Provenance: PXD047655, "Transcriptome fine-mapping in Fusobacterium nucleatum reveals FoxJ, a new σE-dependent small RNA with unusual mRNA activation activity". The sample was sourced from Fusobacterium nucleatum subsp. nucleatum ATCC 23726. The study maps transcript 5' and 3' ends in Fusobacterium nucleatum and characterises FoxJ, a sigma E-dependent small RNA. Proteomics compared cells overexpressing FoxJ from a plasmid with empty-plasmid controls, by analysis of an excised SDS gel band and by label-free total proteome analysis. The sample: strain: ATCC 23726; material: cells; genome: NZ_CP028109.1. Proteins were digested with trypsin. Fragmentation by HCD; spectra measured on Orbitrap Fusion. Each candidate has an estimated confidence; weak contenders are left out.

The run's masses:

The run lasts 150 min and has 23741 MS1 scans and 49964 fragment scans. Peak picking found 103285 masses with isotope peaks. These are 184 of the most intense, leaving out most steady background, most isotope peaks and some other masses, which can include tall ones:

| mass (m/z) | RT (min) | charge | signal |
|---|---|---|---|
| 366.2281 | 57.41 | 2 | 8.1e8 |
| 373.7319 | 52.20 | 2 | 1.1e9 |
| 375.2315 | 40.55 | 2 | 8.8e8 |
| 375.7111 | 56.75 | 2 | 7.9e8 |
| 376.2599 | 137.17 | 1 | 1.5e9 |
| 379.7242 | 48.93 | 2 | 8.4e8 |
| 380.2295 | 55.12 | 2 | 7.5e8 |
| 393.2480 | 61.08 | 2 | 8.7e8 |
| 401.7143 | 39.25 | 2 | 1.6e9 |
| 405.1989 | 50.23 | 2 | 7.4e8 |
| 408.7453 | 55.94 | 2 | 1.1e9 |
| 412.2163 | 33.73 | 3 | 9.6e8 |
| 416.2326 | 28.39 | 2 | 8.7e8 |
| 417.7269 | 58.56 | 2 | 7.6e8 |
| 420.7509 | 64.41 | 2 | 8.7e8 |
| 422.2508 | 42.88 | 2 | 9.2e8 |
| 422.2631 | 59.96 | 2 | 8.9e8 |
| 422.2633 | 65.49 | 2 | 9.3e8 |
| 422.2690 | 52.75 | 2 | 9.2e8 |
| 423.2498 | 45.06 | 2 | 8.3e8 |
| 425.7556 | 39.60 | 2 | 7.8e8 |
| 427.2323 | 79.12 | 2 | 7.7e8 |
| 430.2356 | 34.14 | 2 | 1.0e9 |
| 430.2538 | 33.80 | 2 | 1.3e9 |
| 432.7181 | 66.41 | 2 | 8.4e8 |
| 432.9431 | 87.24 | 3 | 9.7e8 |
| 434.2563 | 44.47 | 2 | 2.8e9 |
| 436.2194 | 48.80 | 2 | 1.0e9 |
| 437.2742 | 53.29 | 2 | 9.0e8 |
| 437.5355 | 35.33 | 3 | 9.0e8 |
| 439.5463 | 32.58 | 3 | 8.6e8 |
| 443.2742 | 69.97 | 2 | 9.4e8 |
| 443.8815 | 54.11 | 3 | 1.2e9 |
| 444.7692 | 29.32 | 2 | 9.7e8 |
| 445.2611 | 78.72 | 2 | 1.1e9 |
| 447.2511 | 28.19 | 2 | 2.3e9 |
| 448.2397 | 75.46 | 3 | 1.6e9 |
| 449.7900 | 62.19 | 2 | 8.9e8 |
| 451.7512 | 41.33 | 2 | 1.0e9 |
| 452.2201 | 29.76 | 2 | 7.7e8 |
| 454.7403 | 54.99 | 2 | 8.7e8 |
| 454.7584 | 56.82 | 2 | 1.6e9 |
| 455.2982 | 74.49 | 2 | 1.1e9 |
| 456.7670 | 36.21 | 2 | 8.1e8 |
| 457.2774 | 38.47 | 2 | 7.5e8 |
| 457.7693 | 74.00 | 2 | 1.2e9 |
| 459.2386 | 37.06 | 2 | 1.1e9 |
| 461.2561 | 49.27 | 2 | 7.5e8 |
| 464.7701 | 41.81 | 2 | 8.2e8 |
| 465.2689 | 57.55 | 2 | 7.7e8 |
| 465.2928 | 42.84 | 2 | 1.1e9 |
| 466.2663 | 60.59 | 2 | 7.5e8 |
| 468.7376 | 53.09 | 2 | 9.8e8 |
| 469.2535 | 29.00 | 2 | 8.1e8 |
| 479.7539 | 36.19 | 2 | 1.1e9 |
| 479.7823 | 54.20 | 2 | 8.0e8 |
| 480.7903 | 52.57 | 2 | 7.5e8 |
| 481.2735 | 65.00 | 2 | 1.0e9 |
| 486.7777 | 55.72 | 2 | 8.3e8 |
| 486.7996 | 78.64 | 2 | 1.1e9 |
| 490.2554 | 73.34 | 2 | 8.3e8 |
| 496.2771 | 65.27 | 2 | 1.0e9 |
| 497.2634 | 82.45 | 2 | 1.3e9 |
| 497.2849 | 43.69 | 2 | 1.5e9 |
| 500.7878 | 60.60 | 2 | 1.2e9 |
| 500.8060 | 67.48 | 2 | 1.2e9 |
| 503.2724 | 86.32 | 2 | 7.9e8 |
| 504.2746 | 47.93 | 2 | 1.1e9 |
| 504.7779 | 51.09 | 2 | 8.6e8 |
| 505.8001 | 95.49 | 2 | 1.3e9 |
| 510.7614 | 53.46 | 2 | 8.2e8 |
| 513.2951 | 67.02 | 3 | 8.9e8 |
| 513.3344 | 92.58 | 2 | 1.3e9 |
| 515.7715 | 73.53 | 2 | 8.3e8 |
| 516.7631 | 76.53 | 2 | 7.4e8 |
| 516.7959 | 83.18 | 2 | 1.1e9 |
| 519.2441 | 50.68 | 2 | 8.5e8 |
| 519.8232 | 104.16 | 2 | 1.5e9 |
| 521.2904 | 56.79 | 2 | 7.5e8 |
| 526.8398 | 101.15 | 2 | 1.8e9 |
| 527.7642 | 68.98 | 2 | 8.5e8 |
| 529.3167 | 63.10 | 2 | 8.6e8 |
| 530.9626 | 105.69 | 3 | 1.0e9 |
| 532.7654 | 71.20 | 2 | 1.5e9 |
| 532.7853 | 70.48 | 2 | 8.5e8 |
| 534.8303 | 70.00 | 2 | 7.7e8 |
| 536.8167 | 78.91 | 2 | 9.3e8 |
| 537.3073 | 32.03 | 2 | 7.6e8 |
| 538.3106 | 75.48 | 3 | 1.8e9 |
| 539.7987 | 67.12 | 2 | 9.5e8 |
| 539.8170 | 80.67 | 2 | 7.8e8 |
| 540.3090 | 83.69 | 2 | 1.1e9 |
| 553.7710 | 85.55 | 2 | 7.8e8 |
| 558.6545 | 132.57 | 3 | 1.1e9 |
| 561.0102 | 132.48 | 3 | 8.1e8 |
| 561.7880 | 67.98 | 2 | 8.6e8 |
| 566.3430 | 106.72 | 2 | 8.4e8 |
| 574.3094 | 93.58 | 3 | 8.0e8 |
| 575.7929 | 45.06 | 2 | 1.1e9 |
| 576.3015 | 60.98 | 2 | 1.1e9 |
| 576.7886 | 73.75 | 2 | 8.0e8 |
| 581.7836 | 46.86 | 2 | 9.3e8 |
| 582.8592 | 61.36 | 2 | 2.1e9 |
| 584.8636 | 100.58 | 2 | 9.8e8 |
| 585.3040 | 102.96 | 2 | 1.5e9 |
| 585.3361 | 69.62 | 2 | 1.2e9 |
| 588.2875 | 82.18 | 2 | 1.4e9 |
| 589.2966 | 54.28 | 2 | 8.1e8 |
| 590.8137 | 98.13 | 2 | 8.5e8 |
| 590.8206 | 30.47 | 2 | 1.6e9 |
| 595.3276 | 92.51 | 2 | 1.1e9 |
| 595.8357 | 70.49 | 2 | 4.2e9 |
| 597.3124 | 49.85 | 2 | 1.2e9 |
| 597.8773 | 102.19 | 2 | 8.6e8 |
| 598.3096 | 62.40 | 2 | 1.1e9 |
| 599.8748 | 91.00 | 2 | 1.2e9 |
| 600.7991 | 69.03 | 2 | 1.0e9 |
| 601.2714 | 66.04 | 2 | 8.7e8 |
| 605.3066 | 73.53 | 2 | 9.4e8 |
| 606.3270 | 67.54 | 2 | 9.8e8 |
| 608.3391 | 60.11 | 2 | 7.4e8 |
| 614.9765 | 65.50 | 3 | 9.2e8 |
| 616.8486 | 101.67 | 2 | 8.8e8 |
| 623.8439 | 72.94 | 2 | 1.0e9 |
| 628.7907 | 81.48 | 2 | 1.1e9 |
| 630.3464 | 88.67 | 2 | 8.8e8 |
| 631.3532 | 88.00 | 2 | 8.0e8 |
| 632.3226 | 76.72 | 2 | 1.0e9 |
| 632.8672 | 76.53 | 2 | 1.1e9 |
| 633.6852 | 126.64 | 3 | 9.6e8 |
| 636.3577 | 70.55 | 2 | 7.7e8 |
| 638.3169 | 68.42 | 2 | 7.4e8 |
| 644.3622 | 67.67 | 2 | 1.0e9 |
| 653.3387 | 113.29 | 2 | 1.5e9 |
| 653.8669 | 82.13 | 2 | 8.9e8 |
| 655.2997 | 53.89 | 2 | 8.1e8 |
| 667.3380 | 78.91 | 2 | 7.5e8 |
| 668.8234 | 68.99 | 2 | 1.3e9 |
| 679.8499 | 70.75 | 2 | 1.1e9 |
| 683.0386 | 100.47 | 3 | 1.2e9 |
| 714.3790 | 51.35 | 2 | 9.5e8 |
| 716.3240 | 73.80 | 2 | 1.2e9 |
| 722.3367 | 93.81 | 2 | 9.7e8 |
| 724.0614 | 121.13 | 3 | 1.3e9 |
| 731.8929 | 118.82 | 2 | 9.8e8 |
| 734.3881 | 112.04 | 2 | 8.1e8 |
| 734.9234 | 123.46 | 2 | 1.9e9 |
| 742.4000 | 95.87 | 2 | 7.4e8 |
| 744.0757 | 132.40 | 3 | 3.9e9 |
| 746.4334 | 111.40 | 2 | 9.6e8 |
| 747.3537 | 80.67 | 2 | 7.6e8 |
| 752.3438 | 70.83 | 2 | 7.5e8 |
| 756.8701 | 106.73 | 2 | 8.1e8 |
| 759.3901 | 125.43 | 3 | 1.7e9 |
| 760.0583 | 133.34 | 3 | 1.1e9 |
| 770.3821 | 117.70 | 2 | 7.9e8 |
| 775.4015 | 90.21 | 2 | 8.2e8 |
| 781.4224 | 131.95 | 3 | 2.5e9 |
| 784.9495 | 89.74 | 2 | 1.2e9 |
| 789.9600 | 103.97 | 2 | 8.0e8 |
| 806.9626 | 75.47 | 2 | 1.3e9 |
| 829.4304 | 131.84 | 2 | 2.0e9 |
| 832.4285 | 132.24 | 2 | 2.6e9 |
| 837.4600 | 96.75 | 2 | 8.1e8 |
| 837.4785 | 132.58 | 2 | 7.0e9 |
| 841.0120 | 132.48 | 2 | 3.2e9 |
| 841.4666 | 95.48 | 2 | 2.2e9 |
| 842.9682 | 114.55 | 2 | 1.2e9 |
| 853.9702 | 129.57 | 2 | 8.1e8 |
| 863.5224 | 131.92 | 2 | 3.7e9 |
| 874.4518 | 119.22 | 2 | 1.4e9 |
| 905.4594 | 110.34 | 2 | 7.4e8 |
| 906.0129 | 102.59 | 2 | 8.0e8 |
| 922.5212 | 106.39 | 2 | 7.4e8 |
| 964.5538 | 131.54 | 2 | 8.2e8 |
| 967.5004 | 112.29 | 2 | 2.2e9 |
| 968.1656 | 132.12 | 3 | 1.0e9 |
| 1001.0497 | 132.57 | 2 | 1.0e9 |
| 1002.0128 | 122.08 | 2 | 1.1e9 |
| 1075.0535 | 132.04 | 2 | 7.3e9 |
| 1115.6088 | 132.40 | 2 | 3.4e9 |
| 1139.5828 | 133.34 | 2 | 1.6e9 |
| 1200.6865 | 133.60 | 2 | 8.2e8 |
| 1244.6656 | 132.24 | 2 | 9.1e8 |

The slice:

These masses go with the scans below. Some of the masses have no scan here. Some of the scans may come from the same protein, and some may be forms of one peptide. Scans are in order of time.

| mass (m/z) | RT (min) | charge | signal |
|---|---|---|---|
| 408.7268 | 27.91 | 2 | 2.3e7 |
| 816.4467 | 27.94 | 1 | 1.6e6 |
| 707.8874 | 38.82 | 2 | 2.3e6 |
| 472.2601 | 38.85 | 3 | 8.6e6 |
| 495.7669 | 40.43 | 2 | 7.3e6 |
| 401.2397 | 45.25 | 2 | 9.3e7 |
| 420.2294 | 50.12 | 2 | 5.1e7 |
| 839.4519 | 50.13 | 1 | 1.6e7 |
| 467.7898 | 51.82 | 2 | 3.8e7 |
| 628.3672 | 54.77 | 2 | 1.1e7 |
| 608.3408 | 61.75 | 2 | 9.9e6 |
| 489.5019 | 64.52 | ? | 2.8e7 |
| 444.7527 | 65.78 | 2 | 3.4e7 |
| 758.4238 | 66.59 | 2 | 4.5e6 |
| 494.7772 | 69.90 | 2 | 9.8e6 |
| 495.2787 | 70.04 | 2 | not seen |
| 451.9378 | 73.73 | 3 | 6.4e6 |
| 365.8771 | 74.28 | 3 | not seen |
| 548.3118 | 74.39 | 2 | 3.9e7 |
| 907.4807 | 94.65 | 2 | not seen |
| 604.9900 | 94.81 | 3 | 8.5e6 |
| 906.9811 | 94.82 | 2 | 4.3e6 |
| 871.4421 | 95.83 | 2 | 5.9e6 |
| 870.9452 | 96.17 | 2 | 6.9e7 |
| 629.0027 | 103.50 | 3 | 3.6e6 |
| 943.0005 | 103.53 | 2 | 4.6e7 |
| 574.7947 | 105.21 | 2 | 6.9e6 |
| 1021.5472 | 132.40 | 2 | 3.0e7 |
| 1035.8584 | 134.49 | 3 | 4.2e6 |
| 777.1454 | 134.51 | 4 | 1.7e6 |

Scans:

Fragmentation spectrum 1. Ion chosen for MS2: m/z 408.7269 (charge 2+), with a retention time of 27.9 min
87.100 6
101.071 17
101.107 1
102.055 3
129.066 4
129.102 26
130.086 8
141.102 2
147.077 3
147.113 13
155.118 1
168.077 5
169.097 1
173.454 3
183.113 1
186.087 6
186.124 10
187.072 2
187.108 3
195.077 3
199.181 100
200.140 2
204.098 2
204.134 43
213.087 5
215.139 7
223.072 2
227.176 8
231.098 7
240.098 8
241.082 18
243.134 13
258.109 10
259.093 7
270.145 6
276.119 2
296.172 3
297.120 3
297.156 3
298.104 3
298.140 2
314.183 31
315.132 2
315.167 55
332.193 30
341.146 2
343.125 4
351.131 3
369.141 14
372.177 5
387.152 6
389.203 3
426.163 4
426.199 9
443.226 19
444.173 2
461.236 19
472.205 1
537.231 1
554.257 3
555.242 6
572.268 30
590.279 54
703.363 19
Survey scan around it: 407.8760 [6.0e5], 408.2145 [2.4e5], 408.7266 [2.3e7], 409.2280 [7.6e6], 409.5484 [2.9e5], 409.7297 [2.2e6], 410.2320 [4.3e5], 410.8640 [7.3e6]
Identified fragments:
- 101.071: imm. Q
- 101.107: imm. K
- 102.055: imm. E
- 129.102: y1-H2O
- 130.086: y1-NH3
- 147.113: y1
- 186.087: int(QG)
- 186.124: y2-H2O
- 187.108: y2-NH3
- 199.181: a2
- 204.134: y2
- 215.139: int(IE-CO)
- 227.176: b2
- 231.098: int(EE-CO)
- 240.098: int(EQ-H2O)
- 241.082: int(EE-H2O)
- 243.134: int(IE)
- 258.109: int(EQ)
- 259.093: int(EE)
- 297.120: int(EQG-H2O)
- 314.183: y3-H2O
- 315.132: int(EQG)
- 315.167: y3-NH3
- 332.193: y3
- 369.141: int(EEQ-H2O)
- 372.177: int(IEE)
- 387.152: int(EEQ)
- 443.226: y4-H2O
- 444.173: int(EEQG)
- 461.236: y4
- 572.268: y5-H2O
- 590.279: y5
- 703.363: y6
Sequences that fit:
  LIEEQGK | confident, 99%

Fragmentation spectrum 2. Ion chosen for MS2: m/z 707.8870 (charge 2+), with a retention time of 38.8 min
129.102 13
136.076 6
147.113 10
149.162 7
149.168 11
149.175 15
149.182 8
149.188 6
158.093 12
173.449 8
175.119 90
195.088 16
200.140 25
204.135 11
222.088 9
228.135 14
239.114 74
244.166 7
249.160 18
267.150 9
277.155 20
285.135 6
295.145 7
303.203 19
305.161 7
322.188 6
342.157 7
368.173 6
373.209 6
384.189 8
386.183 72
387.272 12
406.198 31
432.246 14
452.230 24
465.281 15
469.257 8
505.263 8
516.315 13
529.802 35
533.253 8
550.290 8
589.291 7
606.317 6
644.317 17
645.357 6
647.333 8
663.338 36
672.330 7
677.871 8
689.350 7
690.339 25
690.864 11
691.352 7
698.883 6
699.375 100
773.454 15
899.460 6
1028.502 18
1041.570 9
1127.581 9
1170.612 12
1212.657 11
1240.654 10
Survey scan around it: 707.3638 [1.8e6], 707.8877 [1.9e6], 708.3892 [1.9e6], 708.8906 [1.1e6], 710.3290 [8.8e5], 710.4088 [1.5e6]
Identified fragments:
- 158.093: y1-NH3
- 175.119: y1
- 200.140: a2
- 228.135: b2
- 387.272: y3
- 465.281: y7^2+
- 516.315: y4
- 529.802: y8^2+
- 645.357: y5
- 698.883: prec-H2O^2+
- 699.375: prec-NH3^2+
- 773.454: y6
- 899.460: b7
- 1028.502: b8
- 1041.570: y8-NH3
- 1127.581: b9
- 1170.612: y9-NH3
- 1212.657: a10
- 1240.654: b10
Sequences that fit:
  NLEERKEEVIR | confident, 99%

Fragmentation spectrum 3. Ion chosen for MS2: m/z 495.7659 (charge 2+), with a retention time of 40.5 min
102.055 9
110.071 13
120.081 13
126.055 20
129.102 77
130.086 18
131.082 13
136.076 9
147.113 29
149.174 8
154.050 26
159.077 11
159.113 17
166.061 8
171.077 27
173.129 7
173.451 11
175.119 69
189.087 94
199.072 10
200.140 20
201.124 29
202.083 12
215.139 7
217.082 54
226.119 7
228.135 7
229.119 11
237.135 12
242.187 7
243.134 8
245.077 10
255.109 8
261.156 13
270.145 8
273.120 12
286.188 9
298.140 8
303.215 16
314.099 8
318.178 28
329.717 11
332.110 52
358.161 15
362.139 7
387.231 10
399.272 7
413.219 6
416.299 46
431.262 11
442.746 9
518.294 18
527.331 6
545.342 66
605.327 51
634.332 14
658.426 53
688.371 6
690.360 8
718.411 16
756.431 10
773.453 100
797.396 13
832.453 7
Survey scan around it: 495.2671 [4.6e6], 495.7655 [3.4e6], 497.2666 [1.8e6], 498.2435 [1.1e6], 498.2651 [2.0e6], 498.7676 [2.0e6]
Identified fragments:
- 129.102: y1-H2O
- 130.086: y1-NH3
- 131.082: a2
- 147.113: y1
- 159.077: b2
- 255.109: b3-H2O
- 261.156: y2
- 273.120: b3
- 318.178: y3
- 431.262: y4
- 518.294: y5
- 605.327: y6
- 718.411: y7
- 832.453: y8
Sequences that fit:
  ASNLSSLGNK | confident, 99%
Apparently also in the isolation window: SEDLELKR [z=2] - y1 175.119, b2 217.082, y2 303.215, b3 332.110, y3 416.299, y4 545.342, y5 658.426, y6 773.453

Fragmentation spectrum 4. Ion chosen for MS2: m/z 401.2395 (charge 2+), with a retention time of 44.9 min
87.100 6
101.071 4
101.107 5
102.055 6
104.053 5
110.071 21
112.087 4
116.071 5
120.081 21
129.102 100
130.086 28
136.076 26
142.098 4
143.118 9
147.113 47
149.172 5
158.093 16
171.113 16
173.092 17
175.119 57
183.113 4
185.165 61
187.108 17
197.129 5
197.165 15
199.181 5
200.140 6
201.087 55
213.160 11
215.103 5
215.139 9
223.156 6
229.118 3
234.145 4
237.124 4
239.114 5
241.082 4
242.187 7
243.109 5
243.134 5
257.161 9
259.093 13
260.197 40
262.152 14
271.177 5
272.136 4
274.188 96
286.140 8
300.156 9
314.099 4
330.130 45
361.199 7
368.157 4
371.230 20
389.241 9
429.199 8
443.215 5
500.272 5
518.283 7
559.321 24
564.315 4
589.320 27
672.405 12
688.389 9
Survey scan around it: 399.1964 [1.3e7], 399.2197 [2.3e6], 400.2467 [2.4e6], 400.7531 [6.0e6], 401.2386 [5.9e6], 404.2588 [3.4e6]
Identified fragments:
- 101.107: imm. K
- 102.055: imm. E
- 129.102: y1-H2O
- 130.086: y1-NH3
- 147.113: y1
- 185.165: a2
- 213.160: b2
- 242.187: y2-H2O
- 260.197: y2
- 300.156: int(VAE)
- 330.130: int(AEE)
- 371.230: y3-H2O
- 389.241: y3
- 429.199: int(VAEE)
- 443.215: int(AEEL)
- 500.272: y4-H2O
- 518.283: y4
- 589.320: y5
- 688.389: y6
Sequences that fit:
  IVAEELK | confident, 99%

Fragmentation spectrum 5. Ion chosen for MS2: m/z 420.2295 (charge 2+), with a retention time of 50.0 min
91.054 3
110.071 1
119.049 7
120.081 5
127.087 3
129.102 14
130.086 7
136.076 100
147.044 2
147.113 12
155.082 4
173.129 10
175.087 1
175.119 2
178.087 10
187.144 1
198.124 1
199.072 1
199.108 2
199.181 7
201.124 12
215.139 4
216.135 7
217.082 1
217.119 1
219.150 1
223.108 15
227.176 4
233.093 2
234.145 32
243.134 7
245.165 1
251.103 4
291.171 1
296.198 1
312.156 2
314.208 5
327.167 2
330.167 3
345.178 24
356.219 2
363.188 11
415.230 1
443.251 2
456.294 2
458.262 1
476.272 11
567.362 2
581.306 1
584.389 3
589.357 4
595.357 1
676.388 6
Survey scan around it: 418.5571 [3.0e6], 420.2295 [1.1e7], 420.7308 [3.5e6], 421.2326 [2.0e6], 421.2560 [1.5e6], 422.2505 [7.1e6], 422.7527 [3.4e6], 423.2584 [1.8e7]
Identified fragments:
- 129.102: y1-H2O
- 130.086: y1-NH3
- 136.076: imm. Y
- 147.113: y1
- 173.129: int(SI-CO)
- 199.072: int(ES-H2O)
- 199.181: int(II-CO)
- 201.124: int(SI)
- 215.139: int(IE-CO)
- 216.135: y2-H2O
- 217.082: int(ES)
- 217.119: y2-NH3
- 223.108: a2
- 227.176: int(II)
- 233.093: b2-H2O
- 234.145: y2
- 243.134: int(IE)
- 251.103: b2
- 296.198: int(SII-H2O)
- 312.156: int(IES-H2O)
- 314.208: int(SII)
- 330.167: int(IES)
- 345.178: y3-H2O
- 356.219: int(IIE)
- 363.188: y3
- 443.251: int(SIIE)
- 458.262: y4-H2O
- 476.272: y4
- 589.357: y5
- 676.388: y6
Sequences that fit:
  YSIIESK | confident, 99%

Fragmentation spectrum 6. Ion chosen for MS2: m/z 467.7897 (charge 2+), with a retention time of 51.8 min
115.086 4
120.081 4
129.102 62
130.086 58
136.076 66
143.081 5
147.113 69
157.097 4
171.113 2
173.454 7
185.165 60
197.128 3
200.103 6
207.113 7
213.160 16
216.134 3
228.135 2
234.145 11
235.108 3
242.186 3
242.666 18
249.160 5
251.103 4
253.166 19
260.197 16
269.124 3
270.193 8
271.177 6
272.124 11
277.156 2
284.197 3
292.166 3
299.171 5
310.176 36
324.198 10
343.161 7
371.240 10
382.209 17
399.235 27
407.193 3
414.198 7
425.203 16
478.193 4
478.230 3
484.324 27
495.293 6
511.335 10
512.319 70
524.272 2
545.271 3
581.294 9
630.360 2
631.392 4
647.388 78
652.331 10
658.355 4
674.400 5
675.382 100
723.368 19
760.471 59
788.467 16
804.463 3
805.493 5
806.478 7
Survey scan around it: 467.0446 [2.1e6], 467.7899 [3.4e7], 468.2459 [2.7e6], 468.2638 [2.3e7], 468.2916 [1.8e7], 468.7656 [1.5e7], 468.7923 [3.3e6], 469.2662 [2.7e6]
Identified fragments:
- 129.102: y1-H2O
- 130.086: y1-NH3
- 136.076: imm. Y
- 147.113: y1
- 242.186: y2-H2O
- 249.160: int(IY-CO)
- 253.166: b2-NH3
- 260.197: y2
- 270.193: b2
- 277.156: int(IY)
- 371.240: a3
- 382.209: b3-NH3
- 399.235: b3
- 484.324: a4
- 495.293: b4-NH3
- 512.319: b4
- 647.388: a5
- 658.355: b5-NH3
- 675.382: b5
- 760.471: a6
- 788.467: b6
- 804.463: y6-NH3
Sequences that fit:
  IREIYLK | confident, 99%
Apparently also in the isolation window: LVAAGVDYK [z=2] - b2 213.160, b3 284.197, y2 310.176, y3 425.203, y4 524.272, y5 581.294, y6 652.331, y7 723.368

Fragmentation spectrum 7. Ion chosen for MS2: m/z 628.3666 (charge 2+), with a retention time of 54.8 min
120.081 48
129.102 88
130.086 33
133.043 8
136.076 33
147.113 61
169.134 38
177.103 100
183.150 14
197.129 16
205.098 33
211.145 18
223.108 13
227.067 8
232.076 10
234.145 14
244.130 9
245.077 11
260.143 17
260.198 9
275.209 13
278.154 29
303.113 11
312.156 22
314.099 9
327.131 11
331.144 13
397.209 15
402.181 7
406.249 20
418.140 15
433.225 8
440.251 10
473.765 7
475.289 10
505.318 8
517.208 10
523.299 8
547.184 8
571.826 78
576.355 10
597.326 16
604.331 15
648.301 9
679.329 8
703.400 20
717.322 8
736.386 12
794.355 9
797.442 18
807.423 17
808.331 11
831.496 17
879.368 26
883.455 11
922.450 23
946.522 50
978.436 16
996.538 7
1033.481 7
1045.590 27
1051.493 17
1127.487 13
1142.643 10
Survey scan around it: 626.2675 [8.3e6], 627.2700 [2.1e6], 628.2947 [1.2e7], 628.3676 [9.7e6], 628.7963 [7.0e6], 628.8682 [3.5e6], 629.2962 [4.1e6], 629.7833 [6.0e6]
Identified fragments:
- 129.102: y1-H2O
- 130.086: y1-NH3
- 147.113: y1
- 183.150: a2
- 211.145: b2
- 260.198: y2
- 312.156: int(PVD)
- 440.251: int(PVDK)
- 473.765: y8^2+
- 475.289: y4
- 523.299: y9^2+
- 571.826: y10^2+
- 604.331: y5
- 703.400: y6
- 831.496: y7
- 946.522: y8
- 996.538: b9
- 1045.590: y9
- 1142.643: y10
Sequences that fit:
  IPVDKVENTIK | confident, 99%
Apparently also in the isolation window: KGFEDAC[Carbamidomethyl]AVMK [z=2] - y2 278.154, b6 648.301, y6 679.329, y7 794.355, b7 808.331, b8 879.368, b9 978.436, y10 1127.487

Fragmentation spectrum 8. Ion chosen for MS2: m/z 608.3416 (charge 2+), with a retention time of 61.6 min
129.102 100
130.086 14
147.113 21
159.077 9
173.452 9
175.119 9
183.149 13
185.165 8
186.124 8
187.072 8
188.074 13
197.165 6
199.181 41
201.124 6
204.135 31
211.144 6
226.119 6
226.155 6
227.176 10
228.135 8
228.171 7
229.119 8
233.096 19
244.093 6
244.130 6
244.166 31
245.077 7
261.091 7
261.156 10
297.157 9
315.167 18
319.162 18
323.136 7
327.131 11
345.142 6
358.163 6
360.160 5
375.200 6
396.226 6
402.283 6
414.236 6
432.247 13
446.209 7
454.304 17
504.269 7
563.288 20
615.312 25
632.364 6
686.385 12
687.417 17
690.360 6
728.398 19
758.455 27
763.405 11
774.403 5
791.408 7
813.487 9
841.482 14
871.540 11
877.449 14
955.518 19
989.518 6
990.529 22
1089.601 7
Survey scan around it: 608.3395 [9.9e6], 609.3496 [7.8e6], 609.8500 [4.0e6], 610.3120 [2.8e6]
Identified fragments:
- 129.102: y1-H2O
- 130.086: y1-NH3
- 147.113: y1
- 244.130: y2-NH3
- 261.156: y2
- 375.200: y3
- 615.312: b5
- 728.398: b6
- 813.487: a7
- 841.482: b7
- 955.518: b8
Sequences that fit:
  SRIEEILNNK | leaning, 80%
  anything else | doubtful, 20%

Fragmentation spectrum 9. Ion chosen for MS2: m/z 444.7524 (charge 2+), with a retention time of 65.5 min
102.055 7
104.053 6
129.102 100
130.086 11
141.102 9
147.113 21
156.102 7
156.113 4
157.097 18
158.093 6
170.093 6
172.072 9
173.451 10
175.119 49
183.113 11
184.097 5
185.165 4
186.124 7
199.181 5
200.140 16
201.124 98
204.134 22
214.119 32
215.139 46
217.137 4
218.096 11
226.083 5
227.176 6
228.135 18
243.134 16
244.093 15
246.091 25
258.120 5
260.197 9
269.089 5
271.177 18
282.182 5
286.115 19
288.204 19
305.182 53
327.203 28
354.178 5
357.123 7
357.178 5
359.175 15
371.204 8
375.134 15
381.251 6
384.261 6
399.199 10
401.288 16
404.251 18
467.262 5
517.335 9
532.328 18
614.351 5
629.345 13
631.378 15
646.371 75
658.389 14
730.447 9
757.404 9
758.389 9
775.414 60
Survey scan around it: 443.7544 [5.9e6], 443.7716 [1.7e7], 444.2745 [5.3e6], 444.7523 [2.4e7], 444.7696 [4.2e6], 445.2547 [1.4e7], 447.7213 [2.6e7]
Identified fragments:
- 102.055: imm. E
- 104.053: imm. M
- 158.093: y1-NH3
- 175.119: y1
- 215.139: a2
- 243.134: b2
- 271.177: y2-NH3
- 288.204: y2
- 357.123: int(ENM-H2O)
- 357.178: b3
- 359.175: int(NMI)
- 375.134: int(ENM)
- 384.261: y3-NH3
- 401.288: y3
- 532.328: y4
- 629.345: y5-NH3
- 646.371: y5
- 757.404: y6-H2O
- 758.389: y6-NH3
- 775.414: y6
Sequences that fit:
  IENMILR | confident, 99%
Apparently also in the isolation window: GVVNLVTGK [z=2] - y1 147.113, b2 157.097, y2 204.134, y3 305.182, y4 404.251, y5 517.335, y6 631.378, y7 730.447

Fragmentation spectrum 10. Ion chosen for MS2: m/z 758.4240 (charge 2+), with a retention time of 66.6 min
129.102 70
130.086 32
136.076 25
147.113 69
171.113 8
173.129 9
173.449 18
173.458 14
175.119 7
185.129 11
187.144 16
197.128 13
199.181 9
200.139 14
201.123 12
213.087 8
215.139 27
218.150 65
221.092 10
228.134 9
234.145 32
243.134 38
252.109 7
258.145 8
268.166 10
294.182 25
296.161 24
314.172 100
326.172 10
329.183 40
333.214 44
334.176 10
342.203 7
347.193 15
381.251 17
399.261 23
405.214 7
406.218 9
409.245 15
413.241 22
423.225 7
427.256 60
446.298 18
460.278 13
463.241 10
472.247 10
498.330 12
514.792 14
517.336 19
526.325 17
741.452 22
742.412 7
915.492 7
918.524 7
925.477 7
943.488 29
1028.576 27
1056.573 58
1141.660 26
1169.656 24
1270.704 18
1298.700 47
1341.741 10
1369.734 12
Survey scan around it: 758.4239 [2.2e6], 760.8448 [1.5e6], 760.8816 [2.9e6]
Identified fragments:
- 129.102: y1-H2O
- 130.086: y1-NH3
- 147.113: y1
- 187.144: a2
- 197.128: b2-H2O
- 200.139: y2-H2O
- 201.123: y2-NH3
- 215.139: b2
- 218.150: y2
- 296.161: int(IEA-H2O)
- 314.172: int(IEA)
- 326.172: b3-H2O
- 329.183: y3-H2O
- 347.193: y3
- 427.256: int(IIEA)
- 460.278: y4
- 463.241: b8-H2O^2+
- 472.247: b8^2+
- 742.412: b6
- 915.492: a8
- 925.477: b8-H2O
- 943.488: b8
- 1028.576: a9
- 1056.573: b9
- 1141.660: a10
- 1169.656: b10
- 1270.704: a11
- 1298.700: b11
- 1341.741: a12
- 1369.734: b12
Sequences that fit:
  LTEELRNSIIEAK | confident, 99%

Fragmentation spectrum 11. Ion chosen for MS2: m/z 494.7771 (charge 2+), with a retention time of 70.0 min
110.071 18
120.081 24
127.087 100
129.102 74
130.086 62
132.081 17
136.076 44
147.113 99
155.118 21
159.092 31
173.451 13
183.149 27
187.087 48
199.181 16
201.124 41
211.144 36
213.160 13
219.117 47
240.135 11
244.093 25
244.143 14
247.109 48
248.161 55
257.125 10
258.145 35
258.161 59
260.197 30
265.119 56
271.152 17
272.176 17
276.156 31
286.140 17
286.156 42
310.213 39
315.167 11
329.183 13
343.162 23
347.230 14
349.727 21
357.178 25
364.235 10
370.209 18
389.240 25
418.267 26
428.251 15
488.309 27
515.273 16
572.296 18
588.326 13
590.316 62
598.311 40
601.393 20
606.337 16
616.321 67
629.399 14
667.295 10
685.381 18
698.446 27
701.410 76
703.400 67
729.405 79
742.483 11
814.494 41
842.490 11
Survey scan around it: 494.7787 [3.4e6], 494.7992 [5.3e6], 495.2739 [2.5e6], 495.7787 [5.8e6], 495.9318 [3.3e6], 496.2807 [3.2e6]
Identified fragments:
- 129.102: y1-H2O
- 130.086: y1-NH3
- 147.113: y1
- 159.092: imm. W
- 201.124: y4-NH3^2+
- 244.093: int(GDA)
- 248.161: y2
- 258.145: y5-H2O^2+
- 258.161: a2
- 286.140: int(IGD)
- 286.156: b2
- 343.162: int(GDAV)
- 347.230: y3
- 357.178: int(IGDA)
- 418.267: y4
- 590.316: y6
- 703.400: y7
Sequences that fit:
  VWIGDAVTK | confident, 99%

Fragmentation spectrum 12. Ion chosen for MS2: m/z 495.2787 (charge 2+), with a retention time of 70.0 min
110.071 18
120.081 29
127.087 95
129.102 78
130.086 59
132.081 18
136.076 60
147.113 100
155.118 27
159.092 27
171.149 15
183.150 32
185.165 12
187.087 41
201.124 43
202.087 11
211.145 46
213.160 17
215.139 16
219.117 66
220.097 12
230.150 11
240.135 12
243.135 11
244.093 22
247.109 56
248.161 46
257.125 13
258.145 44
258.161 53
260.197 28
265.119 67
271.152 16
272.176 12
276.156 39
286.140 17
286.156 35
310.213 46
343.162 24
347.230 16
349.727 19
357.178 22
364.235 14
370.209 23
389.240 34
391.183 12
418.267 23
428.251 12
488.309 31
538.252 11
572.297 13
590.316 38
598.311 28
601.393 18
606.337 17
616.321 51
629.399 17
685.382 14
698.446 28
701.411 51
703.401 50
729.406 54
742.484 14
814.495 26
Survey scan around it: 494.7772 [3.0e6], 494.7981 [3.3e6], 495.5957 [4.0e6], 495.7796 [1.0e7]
Identified fragments:
- 129.102: y1-H2O
- 130.086: y1-NH3
- 147.113: y1
- 159.092: imm. W
- 201.124: y4-NH3^2+
- 230.150: y2-H2O
- 244.093: int(GDA)
- 248.161: y2
- 258.145: y5-H2O^2+
- 258.161: a2
- 286.140: int(IGD)
- 286.156: b2
- 343.162: int(GDAV)
- 347.230: y3
- 357.178: int(IGDA)
- 418.267: y4
- 590.316: y6
- 703.401: y7
Sequences that fit:
  VWIGDAVTK isolated at M+1 | confident, 99%

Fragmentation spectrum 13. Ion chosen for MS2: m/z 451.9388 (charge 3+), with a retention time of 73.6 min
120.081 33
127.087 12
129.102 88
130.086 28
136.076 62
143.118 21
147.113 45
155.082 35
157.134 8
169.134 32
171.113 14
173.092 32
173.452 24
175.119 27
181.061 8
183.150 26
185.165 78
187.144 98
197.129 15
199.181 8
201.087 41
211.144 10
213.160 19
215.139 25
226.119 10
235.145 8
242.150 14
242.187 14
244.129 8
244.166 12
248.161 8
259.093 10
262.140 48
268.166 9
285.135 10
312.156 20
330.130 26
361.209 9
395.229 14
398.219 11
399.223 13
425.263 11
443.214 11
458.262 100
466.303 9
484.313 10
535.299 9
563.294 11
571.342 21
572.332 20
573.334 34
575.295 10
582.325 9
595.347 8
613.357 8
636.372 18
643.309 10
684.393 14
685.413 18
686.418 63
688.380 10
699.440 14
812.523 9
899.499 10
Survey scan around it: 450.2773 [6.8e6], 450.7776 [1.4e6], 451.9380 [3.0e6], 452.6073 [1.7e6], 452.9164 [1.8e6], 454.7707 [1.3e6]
Compared with scan 4, this peptide measures about 552.33 Da heavier. Recurring here: that scan's b2 and y1. Shifted by that mass: that scan's y2 to 812.523 (y7 here).
Identified fragments:
- 129.102: y1-H2O
- 130.086: y1-NH3
- 147.113: y1
- 185.165: a2
- 213.160: b2
- 244.129: y2-H2O
- 262.140: y2
- 312.156: int(PVD)
- 330.130: int(AEE)
- 361.209: y3
- 395.229: b4-H2O
- 443.214: int(AEEL)
- 458.262: y4
- 484.313: int(ELKI)
- 571.342: y5
- 595.347: b11-H2O^2+
- 699.440: y6
- 812.523: y7
Sequences that fit:
  IVAEELKIPVDK | confident, 99%

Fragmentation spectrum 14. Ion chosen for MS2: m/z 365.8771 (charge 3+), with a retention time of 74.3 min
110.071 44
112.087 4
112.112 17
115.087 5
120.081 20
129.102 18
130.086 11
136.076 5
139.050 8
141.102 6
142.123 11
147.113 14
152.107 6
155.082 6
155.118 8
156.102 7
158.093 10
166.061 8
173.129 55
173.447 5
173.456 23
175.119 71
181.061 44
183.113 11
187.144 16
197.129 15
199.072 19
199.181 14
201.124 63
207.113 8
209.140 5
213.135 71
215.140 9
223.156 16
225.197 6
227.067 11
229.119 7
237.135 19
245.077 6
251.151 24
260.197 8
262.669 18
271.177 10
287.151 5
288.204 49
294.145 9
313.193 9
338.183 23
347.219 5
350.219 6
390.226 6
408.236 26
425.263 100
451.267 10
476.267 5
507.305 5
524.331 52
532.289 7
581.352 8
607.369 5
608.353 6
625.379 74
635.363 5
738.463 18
Identified fragments:
- 110.071: imm. H
- 112.087: imm. R-NH3
- 158.093: y1-NH3
- 173.129: int(TV-CO)
- 175.119: y1
- 183.113: int(TV-H2O)
- 187.144: int(LT-CO)
- 197.129: int(LT-H2O)
- 201.124: int(TV)
- 209.140: int(VH-CO)
- 213.135: y3^2+
- 215.140: int(LT)
- 223.156: int(HL-CO)
- 227.067: b2-H2O
- 229.119: int(DI)
- 237.135: int(VH)
- 245.077: b2
- 251.151: int(HL)
- 262.669: y4^2+
- 271.177: y2-NH3
- 288.204: y2
- 313.193: y5^2+
- 338.183: int(TVH)
- 350.219: int(VHL)
- 408.236: y3-NH3
- 425.263: y3
- 451.267: int(LTVH)
- 507.305: y4-NH3
- 524.331: y4
- 607.369: y5-H2O
- 608.353: y5-NH3
- 625.379: y5
- 738.463: y6
Sequences that fit:
  EDILTVHLR | confident, 99%

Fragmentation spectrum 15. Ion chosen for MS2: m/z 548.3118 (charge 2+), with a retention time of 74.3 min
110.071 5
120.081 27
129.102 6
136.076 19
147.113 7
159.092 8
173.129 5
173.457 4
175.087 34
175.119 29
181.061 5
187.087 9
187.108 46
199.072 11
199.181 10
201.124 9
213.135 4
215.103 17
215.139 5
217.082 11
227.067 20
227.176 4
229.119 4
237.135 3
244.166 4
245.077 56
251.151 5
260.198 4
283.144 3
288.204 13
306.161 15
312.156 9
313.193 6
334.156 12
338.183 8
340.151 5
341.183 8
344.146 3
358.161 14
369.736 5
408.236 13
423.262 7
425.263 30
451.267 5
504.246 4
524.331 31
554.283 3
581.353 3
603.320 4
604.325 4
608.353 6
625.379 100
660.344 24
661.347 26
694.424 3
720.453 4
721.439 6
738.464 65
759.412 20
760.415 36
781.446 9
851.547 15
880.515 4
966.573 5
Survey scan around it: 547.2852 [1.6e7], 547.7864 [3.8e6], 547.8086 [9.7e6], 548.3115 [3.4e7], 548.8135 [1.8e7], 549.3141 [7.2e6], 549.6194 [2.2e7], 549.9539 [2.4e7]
Same neutral mass as scan 14, in a different charge state and at about the same time. Recurring here: that scan's b2, y1, y2, y3, y4, y5, y5^2+ and y6.
Identified fragments:
- 110.071: imm. H
- 173.129: int(TV-CO)
- 175.119: y1
- 199.181: int(IL-CO)
- 201.124: int(TV)
- 215.139: int(LT)
- 217.082: a2
- 227.067: b2-H2O
- 227.176: int(IL)
- 229.119: int(DI)
- 237.135: int(VH)
- 245.077: b2
- 251.151: int(HL)
- 288.204: y2
- 313.193: y5^2+
- 338.183: int(TVH)
- 340.151: b3-H2O
- 358.161: b3
- 369.736: y6^2+
- 408.236: y3-NH3
- 425.263: y3
- 451.267: int(LTVH)
- 524.331: y4
- 554.283: b5-H2O
- 608.353: y5-NH3
- 625.379: y5
- 720.453: y6-H2O
- 721.439: y6-NH3
- 738.464: y6
- 851.547: y7
- 966.573: y8
Sequences that fit:
  EDILTVHLR | confident, 99%

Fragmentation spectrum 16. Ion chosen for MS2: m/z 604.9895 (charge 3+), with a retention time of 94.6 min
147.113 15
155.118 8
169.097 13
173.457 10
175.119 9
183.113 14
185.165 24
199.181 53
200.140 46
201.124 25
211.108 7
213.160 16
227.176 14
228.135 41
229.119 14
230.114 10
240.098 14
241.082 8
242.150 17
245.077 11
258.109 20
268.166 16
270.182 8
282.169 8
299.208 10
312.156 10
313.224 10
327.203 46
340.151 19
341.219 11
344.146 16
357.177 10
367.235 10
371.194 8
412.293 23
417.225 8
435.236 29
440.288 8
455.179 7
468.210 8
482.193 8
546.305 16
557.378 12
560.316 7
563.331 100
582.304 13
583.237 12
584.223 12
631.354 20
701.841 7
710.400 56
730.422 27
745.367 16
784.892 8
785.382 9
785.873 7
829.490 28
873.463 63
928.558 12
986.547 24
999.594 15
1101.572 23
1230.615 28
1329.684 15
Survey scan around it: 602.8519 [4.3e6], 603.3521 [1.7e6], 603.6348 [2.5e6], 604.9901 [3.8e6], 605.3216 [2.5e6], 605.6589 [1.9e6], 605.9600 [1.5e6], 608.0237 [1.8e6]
Identified fragments:
- 147.113: y1
- 199.181: a2
- 227.176: b2
- 282.169: y4^2+
- 344.146: int(VED)
- 357.177: int(QEV)
- 371.194: int(LQE)
- 417.225: int(PYR)
- 546.305: y4-NH3
- 563.331: y4
- 710.400: y5
- 784.892: y12-H2O^2+
- 785.382: y12-NH3^2+
- 873.463: y6
- 986.547: y7
- 1101.572: y8
- 1230.615: y9
- 1329.684: y10
Sequences that fit:
  ILQEVEDIYFPYRK | confident, 99%

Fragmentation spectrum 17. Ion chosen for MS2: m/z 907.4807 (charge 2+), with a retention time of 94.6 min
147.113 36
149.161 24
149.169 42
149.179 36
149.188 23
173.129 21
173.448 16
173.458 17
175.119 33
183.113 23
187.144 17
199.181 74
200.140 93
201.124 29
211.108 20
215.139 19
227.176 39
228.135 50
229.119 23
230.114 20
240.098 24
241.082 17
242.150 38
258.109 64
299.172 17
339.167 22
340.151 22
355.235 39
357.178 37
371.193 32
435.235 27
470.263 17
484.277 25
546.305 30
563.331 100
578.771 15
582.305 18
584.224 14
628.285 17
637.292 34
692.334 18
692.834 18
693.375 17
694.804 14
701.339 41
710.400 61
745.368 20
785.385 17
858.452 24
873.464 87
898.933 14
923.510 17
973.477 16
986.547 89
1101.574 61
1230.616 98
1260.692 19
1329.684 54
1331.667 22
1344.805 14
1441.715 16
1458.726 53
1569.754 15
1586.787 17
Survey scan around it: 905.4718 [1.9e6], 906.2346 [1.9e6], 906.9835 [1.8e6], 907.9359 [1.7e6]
Identified fragments:
- 147.113: y1
- 199.181: a2
- 201.124: int(EV-CO)
- 211.108: int(EV-H2O)
- 227.176: b2
- 229.119: int(EV)
- 230.114: int(QE-CO)
- 240.098: int(QE-H2O)
- 242.150: int(LQ)
- 258.109: int(QE)
- 339.167: int(QEV-H2O)
- 355.235: b3
- 357.178: int(QEV)
- 371.193: int(LQE)
- 470.263: int(LQEV)
- 484.277: b4
- 546.305: y4-NH3
- 563.331: y4
- 693.375: y5-NH3
- 710.400: y5
- 785.385: y12-NH3^2+
- 873.464: y6
- 986.547: y7
- 1101.574: y8
- 1230.616: y9
- 1329.684: y10
- 1458.726: y11
- 1569.754: y12-NH3
- 1586.787: y12
Sequences that fit:
  ILQEVEDIYFPYRK isolated at M+1 | confident, 99%

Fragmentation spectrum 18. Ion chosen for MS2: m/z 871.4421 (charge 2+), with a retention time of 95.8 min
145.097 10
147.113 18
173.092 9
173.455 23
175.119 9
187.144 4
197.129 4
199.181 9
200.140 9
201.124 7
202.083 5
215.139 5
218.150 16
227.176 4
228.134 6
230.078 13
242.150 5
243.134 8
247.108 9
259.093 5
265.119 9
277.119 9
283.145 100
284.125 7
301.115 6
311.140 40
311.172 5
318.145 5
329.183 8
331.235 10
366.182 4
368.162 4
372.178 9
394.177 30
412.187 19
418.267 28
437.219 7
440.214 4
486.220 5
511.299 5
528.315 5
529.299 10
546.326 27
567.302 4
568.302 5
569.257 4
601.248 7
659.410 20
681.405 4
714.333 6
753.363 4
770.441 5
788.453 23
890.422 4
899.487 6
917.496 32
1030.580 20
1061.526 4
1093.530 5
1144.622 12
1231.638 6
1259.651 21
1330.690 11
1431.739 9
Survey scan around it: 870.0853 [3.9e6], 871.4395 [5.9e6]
Identified fragments:
- 145.097: int(TA-CO)
- 147.113: y1
- 173.092: int(TA)
- 200.140: y2-H2O
- 201.124: y2-NH3
- 202.083: int(N[Deamidated]N-CO)
- 215.139: int(LE-CO)
- 218.150: y2
- 228.134: int(NL)
- 230.078: int(N[Deamidated]N)
- 242.150: int(IQ)
- 243.134: int(LE)
- 247.108: int(YT-H2O)
- 259.093: int(EE)
- 265.119: int(YT)
- 283.145: a2
- 301.115: int(AN[Deamidated]N)
- 311.140: b2
- 311.172: int(IQS-H2O)
- 329.183: int(IQS)
- 331.235: y3
- 372.178: int(LEE)
- 394.177: b3-H2O
- 412.187: b3
- 418.267: y4
- 486.220: int(NLEE)
- 528.315: y5-H2O
- 529.299: y5-NH3
- 546.326: y5
- 659.410: y6
- 770.441: y7-H2O
- 788.453: y7
- 899.487: y8-H2O
- 917.496: y8
- 1030.580: y9
- 1144.622: y10
- 1259.651: y11
- 1330.690: y12
- 1431.739: y13
Sequences that fit:
  FYTAN[Deamidated]NLEEIQSLAK | fairly confident, 95%

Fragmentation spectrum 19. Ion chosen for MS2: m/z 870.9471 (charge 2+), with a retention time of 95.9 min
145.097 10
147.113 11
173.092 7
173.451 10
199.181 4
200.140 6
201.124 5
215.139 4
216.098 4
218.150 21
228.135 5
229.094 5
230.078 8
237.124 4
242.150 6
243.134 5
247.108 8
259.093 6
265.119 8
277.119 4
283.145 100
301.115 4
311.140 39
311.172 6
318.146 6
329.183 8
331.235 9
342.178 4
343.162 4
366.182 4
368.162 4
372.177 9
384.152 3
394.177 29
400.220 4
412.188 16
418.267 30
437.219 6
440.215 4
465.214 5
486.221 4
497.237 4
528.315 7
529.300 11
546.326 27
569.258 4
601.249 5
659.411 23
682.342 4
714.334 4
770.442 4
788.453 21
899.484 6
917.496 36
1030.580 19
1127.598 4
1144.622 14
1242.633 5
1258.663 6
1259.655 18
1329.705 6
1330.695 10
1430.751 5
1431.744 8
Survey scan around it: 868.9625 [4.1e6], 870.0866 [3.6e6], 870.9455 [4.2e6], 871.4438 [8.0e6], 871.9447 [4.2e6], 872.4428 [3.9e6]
Compared with scan 18, this peptide measures about 0.99 Da lighter. Recurring here: scan 18's y3, y4, y5, y6, y7, y8, y9 and y10. Shifted by that mass: scan 18's y11 to 1258.663, y12 to 1329.705, y13 to 1430.751.
Identified fragments:
- 145.097: int(TA-CO)
- 147.113: y1
- 173.092: int(TA)
- 200.140: y2-H2O
- 201.124: y2-NH3
- 215.139: int(LE-CO)
- 216.098: int(QS)
- 218.150: y2
- 228.135: int(NL)
- 229.094: int(NN)
- 237.124: int(YT-CO)
- 242.150: int(IQ)
- 243.134: int(LE)
- 247.108: int(YT-H2O)
- 259.093: int(EE)
- 265.119: int(YT)
- 283.145: a2
- 311.140: b2
- 311.172: int(IQS-H2O)
- 329.183: int(IQS)
- 331.235: y3
- 342.178: int(NNL)
- 372.177: int(LEE)
- 394.177: b3-H2O
- 400.220: int(QSLA)
- 412.188: b3
- 418.267: y4
- 465.214: b4-H2O
- 486.221: int(NLEE)
- 528.315: y5-H2O
- 529.300: y5-NH3
- 546.326: y5
- 659.411: y6
- 770.442: y7-H2O
- 788.453: y7
- 899.484: y8-H2O
- 917.496: y8
- 1030.580: y9
- 1127.598: y10-NH3
- 1144.622: y10
- 1258.663: y11
- 1329.705: y12
- 1430.751: y13
- 1431.744: y13 13C
Sequences that fit:
  FYTANNLEEIQSLAK | confident, 99%

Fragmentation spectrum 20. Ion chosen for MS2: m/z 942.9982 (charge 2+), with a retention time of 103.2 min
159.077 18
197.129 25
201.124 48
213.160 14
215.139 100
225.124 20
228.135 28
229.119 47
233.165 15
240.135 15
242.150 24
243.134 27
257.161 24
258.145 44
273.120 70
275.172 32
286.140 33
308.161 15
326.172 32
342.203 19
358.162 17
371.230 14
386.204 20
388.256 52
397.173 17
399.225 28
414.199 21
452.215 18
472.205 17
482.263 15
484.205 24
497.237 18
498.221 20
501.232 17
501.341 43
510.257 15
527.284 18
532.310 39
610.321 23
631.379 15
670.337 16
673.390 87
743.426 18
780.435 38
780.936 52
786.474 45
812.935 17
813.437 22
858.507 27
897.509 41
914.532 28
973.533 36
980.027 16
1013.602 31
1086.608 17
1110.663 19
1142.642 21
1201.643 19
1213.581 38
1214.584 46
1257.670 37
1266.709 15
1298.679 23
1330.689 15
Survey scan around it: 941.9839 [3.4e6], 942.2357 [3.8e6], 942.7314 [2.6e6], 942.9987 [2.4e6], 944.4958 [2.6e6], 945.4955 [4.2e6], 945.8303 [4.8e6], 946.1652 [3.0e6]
Identified fragments:
- 159.077: int(TG)
- 201.124: int(LD-CO)
- 215.139: a2
- 225.124: b2-H2O
- 228.135: int(NL)
- 229.119: int(LD)
- 242.150: int(QI)
- 243.134: b2
- 257.161: y2-H2O
- 258.145: y2-NH3
- 273.120: int(TGN)
- 275.172: y2
- 286.140: int(IGD)
- 326.172: b3-H2O
- 342.203: int(DIL)
- 358.162: int(LDE)
- 371.230: y3-NH3
- 386.204: int(ITGN)
- 388.256: y3
- 399.225: int(IGDI)
- 414.199: int(QIGD)
- 472.205: int(NLDE)
- 497.237: b5-H2O
- 498.221: b5-NH3
- 501.341: y4
- 610.321: b6-H2O
- 673.390: y6
- 786.474: y7
- 812.935: y15-H2O^2+
- 813.437: y15-H2O^2+ 13C
- 897.509: y8-NH3
- 914.532: y8
- 1013.602: y9
- 1142.642: y10
- 1257.670: y11
Sequences that fit:
  EITGNLDEVQIGDILQK | confident, 99%

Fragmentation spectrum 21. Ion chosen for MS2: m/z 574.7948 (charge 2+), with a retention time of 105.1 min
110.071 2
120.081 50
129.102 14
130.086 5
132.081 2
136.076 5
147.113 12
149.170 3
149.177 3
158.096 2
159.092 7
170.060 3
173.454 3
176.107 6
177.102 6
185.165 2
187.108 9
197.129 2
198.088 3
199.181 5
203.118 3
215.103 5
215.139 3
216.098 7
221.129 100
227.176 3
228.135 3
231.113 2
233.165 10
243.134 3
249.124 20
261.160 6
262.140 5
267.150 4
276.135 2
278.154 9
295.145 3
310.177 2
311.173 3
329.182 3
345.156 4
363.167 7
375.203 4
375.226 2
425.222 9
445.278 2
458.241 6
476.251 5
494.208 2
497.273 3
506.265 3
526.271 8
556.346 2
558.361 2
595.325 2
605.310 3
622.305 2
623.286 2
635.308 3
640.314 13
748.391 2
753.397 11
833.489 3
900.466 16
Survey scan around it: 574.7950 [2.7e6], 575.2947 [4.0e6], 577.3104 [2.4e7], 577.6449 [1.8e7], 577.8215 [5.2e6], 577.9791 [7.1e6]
Identified fragments:
- 120.081: imm. F
- 129.102: y1-H2O
- 130.086: y1-NH3
- 147.113: y1
- 198.088: int(NT-H2O)
- 216.098: int(NT)
- 221.129: a2
- 228.135: int(IN)
- 231.113: b2-H2O
- 233.165: int(FI-CO)
- 249.124: b2
- 261.160: int(FI)
- 267.150: int(FF-CO)
- 278.154: y2
- 295.145: int(FF)
- 311.173: int(INT-H2O)
- 329.182: int(INT)
- 345.156: int(NTF-H2O)
- 363.167: int(NTF)
- 375.203: int(FIN)
- 425.222: y3
- 476.251: int(FINT)
- 494.208: int(NTFM)
- 526.271: y4
- 605.310: b5-H2O
- 622.305: y5-H2O
- 623.286: y5-NH3
- 640.314: y5
- 753.397: y6
- 900.466: y7
Sequences that fit:
  TFFINTFMK | confident, 99%

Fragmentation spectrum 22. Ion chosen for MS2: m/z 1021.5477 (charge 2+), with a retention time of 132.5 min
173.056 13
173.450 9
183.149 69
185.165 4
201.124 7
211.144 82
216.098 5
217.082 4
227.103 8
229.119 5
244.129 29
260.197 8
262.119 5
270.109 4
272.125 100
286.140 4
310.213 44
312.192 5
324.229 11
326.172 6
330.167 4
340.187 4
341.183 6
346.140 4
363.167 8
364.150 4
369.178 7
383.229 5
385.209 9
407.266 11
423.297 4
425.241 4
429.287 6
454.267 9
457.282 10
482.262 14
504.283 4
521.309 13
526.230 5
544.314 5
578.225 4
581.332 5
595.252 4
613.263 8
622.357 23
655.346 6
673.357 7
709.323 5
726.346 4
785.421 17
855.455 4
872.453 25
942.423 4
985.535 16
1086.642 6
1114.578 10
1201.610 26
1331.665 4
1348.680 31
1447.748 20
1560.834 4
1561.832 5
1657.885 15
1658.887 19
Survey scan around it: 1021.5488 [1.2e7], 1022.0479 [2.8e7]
Identified fragments:
- 173.056: b2
- 183.149: int(LP-CO)
- 201.124: int(LS)
- 211.144: int(LP)
- 216.098: int(TN)
- 217.082: int(SE)
- 244.129: a3
- 260.197: y2
- 262.119: int(NF)
- 272.125: b3
- 310.213: int(VLP)
- 324.229: int(LPI)
- 330.167: int(SEL)
- 346.140: int(FSE-H2O)
- 363.167: int(TNF)
- 364.150: int(FSE)
- 385.209: b4
- 407.266: y3
- 423.297: int(VLPI)
- 454.267: a5
- 457.282: int(PIVF)
- 482.262: b5
- 504.283: y4-NH3
- 521.309: y4
- 526.230: int(YTNF)
- 544.314: int(PIVFS)
- 622.357: y5
- 673.357: int(PIVFSE)
- 785.421: y6
- 872.453: y7
- 985.535: y8
- 1114.578: y9
- 1201.610: y10
- 1331.665: y11-NH3
- 1348.680: y11
- 1447.748: y12
- 1560.834: y13
- 1561.832: y13 13C
- 1657.885: y14
- 1658.887: y14 13C
Sequences that fit:
  DGVLPIVFSELSYTNFIK | confident, 99%

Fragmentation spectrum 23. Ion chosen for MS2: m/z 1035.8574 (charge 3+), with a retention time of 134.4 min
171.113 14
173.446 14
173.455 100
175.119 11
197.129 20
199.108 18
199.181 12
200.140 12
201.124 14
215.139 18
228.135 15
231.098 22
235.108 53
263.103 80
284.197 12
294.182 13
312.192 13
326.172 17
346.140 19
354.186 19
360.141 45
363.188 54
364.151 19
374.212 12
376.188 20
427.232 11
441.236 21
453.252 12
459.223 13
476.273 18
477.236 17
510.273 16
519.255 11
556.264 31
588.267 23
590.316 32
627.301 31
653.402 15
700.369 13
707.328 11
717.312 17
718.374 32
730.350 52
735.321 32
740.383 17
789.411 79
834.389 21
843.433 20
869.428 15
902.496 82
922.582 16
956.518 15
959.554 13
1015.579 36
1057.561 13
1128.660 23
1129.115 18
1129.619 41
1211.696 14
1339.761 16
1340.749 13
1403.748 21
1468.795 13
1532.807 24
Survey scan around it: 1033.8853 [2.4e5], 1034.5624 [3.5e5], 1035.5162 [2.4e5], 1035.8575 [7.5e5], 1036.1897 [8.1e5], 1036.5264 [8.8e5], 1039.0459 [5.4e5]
Identified fragments:
- 171.113: int(PT-CO)
- 197.129: int(VP)
- 199.108: int(PT)
- 200.140: int(NI-CO)
- 201.124: int(IS)
- 215.139: int(IT)
- 228.135: int(NI)
- 231.098: int(TE)
- 235.108: a2
- 263.103: b2
- 294.182: int(PTI-H2O)
- 312.192: int(PTI)
- 326.172: int(EVP)
- 360.141: int(TEE)
- 363.188: y3
- 374.212: int(M[Oxidation]LI)
- 376.188: b3
- 427.232: int(IAQN)
- 441.236: int(PTIE)
- 459.223: b4-H2O
- 476.273: y4
- 477.236: b4
- 556.264: int(PTIED)
- 588.267: b5-H2O
- 590.316: y5
- 627.301: int(PTIEDA)
- 700.369: y6-H2O
- 707.328: a6
- 717.312: b6-H2O
- 718.374: y6
- 735.321: b6
- 789.411: y7
- 834.389: b7
- 902.496: y8
- 1015.579: y9
- 1128.660: y10
- 1211.696: y11-CH4SO
- 1339.761: y13-CH4SO
- 1403.748: y13
- 1468.795: y14-CH4SO
- 1532.807: y14
Sequences that fit:
  DFITEEVPTIEDAIEGAM[Oxidation]LIIAQNISEK | confident, 99%

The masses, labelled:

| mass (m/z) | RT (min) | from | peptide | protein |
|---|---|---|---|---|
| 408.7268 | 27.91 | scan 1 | LIEEQGK | Tex-like protein N-terminal domain protein (D5RE13) |
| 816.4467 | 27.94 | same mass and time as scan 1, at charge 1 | LIEEQGK | Tex-like protein N-terminal domain protein (D5RE13) |
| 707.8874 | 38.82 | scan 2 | NLEERKEEVIR | Tex-like protein N-terminal domain protein (D5RE13) |
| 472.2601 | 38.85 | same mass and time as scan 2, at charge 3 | NLEERKEEVIR | Tex-like protein N-terminal domain protein (D5RE13) |
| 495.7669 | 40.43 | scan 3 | ASNLSSLGNK | Guanylate cyclase domain-containing protein (D5REM8) |
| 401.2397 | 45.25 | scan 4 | IVAEELK | Tex-like protein N-terminal domain protein (D5RE13) |
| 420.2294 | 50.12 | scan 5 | YSIIESK | Tex-like protein N-terminal domain protein (D5RE13) |
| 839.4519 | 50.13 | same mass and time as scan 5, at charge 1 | YSIIESK | Tex-like protein N-terminal domain protein (D5RE13) |
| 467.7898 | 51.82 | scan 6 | IREIYLK | Tex-like protein N-terminal domain protein (D5RE13) |
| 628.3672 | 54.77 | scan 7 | IPVDKVENTIK | Tex-like protein N-terminal domain protein (D5RE13) |
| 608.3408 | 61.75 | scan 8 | SRIEEILNNK (uncertain) | Guanylate cyclase domain-containing protein (D5REM8), if the peptide is right |
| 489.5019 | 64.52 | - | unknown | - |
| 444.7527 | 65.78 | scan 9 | IENMILR | Tex-like protein N-terminal domain protein (D5RE13) |
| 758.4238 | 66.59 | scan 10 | LTEELRNSIIEAK | Tex-like protein N-terminal domain protein (D5RE13) |
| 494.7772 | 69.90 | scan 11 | VWIGDAVTK | Guanylate cyclase domain-containing protein (D5REM8) |
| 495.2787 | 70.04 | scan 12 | VWIGDAVTK isolated at M+1 | Guanylate cyclase domain-containing protein (D5REM8) |
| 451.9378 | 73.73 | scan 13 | IVAEELKIPVDK | Tex-like protein N-terminal domain protein (D5RE13) |
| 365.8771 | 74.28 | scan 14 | EDILTVHLR | Tex-like protein N-terminal domain protein (D5RE13) |
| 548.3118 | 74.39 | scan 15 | EDILTVHLR | Tex-like protein N-terminal domain protein (D5RE13) |
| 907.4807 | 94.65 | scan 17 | ILQEVEDIYFPYRK isolated at M+1 | Tex-like protein N-terminal domain protein (D5RE13) |
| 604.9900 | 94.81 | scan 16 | ILQEVEDIYFPYRK | Tex-like protein N-terminal domain protein (D5RE13) |
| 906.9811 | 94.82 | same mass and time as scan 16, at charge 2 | ILQEVEDIYFPYRK | Tex-like protein N-terminal domain protein (D5RE13) |
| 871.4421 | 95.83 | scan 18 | FYTAN[Deamidated]NLEEIQSLAK | Tex-like protein N-terminal domain protein (D5RE13) |
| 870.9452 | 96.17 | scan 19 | FYTANNLEEIQSLAK | Tex-like protein N-terminal domain protein (D5RE13) |
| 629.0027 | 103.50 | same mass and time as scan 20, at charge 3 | EITGNLDEVQIGDILQK | Tex-like protein N-terminal domain protein (D5RE13) |
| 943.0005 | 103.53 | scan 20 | EITGNLDEVQIGDILQK | Tex-like protein N-terminal domain protein (D5RE13) |
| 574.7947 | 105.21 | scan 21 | TFFINTFMK | Guanylate cyclase domain-containing protein (D5REM8) |
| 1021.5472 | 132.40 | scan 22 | DGVLPIVFSELSYTNFIK | Guanylate cyclase domain-containing protein (D5REM8) |
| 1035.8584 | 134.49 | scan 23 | DFITEEVPTIEDAIEGAM[Oxidation]LIIAQNISEK | Tex-like protein N-terminal domain protein (D5RE13) |
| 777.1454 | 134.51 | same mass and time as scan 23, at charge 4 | DFITEEVPTIEDAIEGAM[Oxidation]LIIAQNISEK | Tex-like protein N-terminal domain protein (D5RE13) |

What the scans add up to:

- Scans 1, 2, 4, 5, 6, 7, 9, 10, 13, 14, 15, 16, 17, 18, 19, 20 and 23: 14 peptides of Tex-like protein N-terminal domain protein (HMPREF0397_1448, D5RE13). These scans cover residues 7-24, 41-57, 63-107, 128-170, 177-190, 231-239 and 248-254 of its 722 residues.
- Scans 3, 11, 12, 21 and 22: 4 peptides of Guanylate cyclase domain-containing protein (HMPREF0397_1663, D5REM8). These scans cover residues 117-125 and 166-202 of its 247 residues. Scan 8 may belong here too.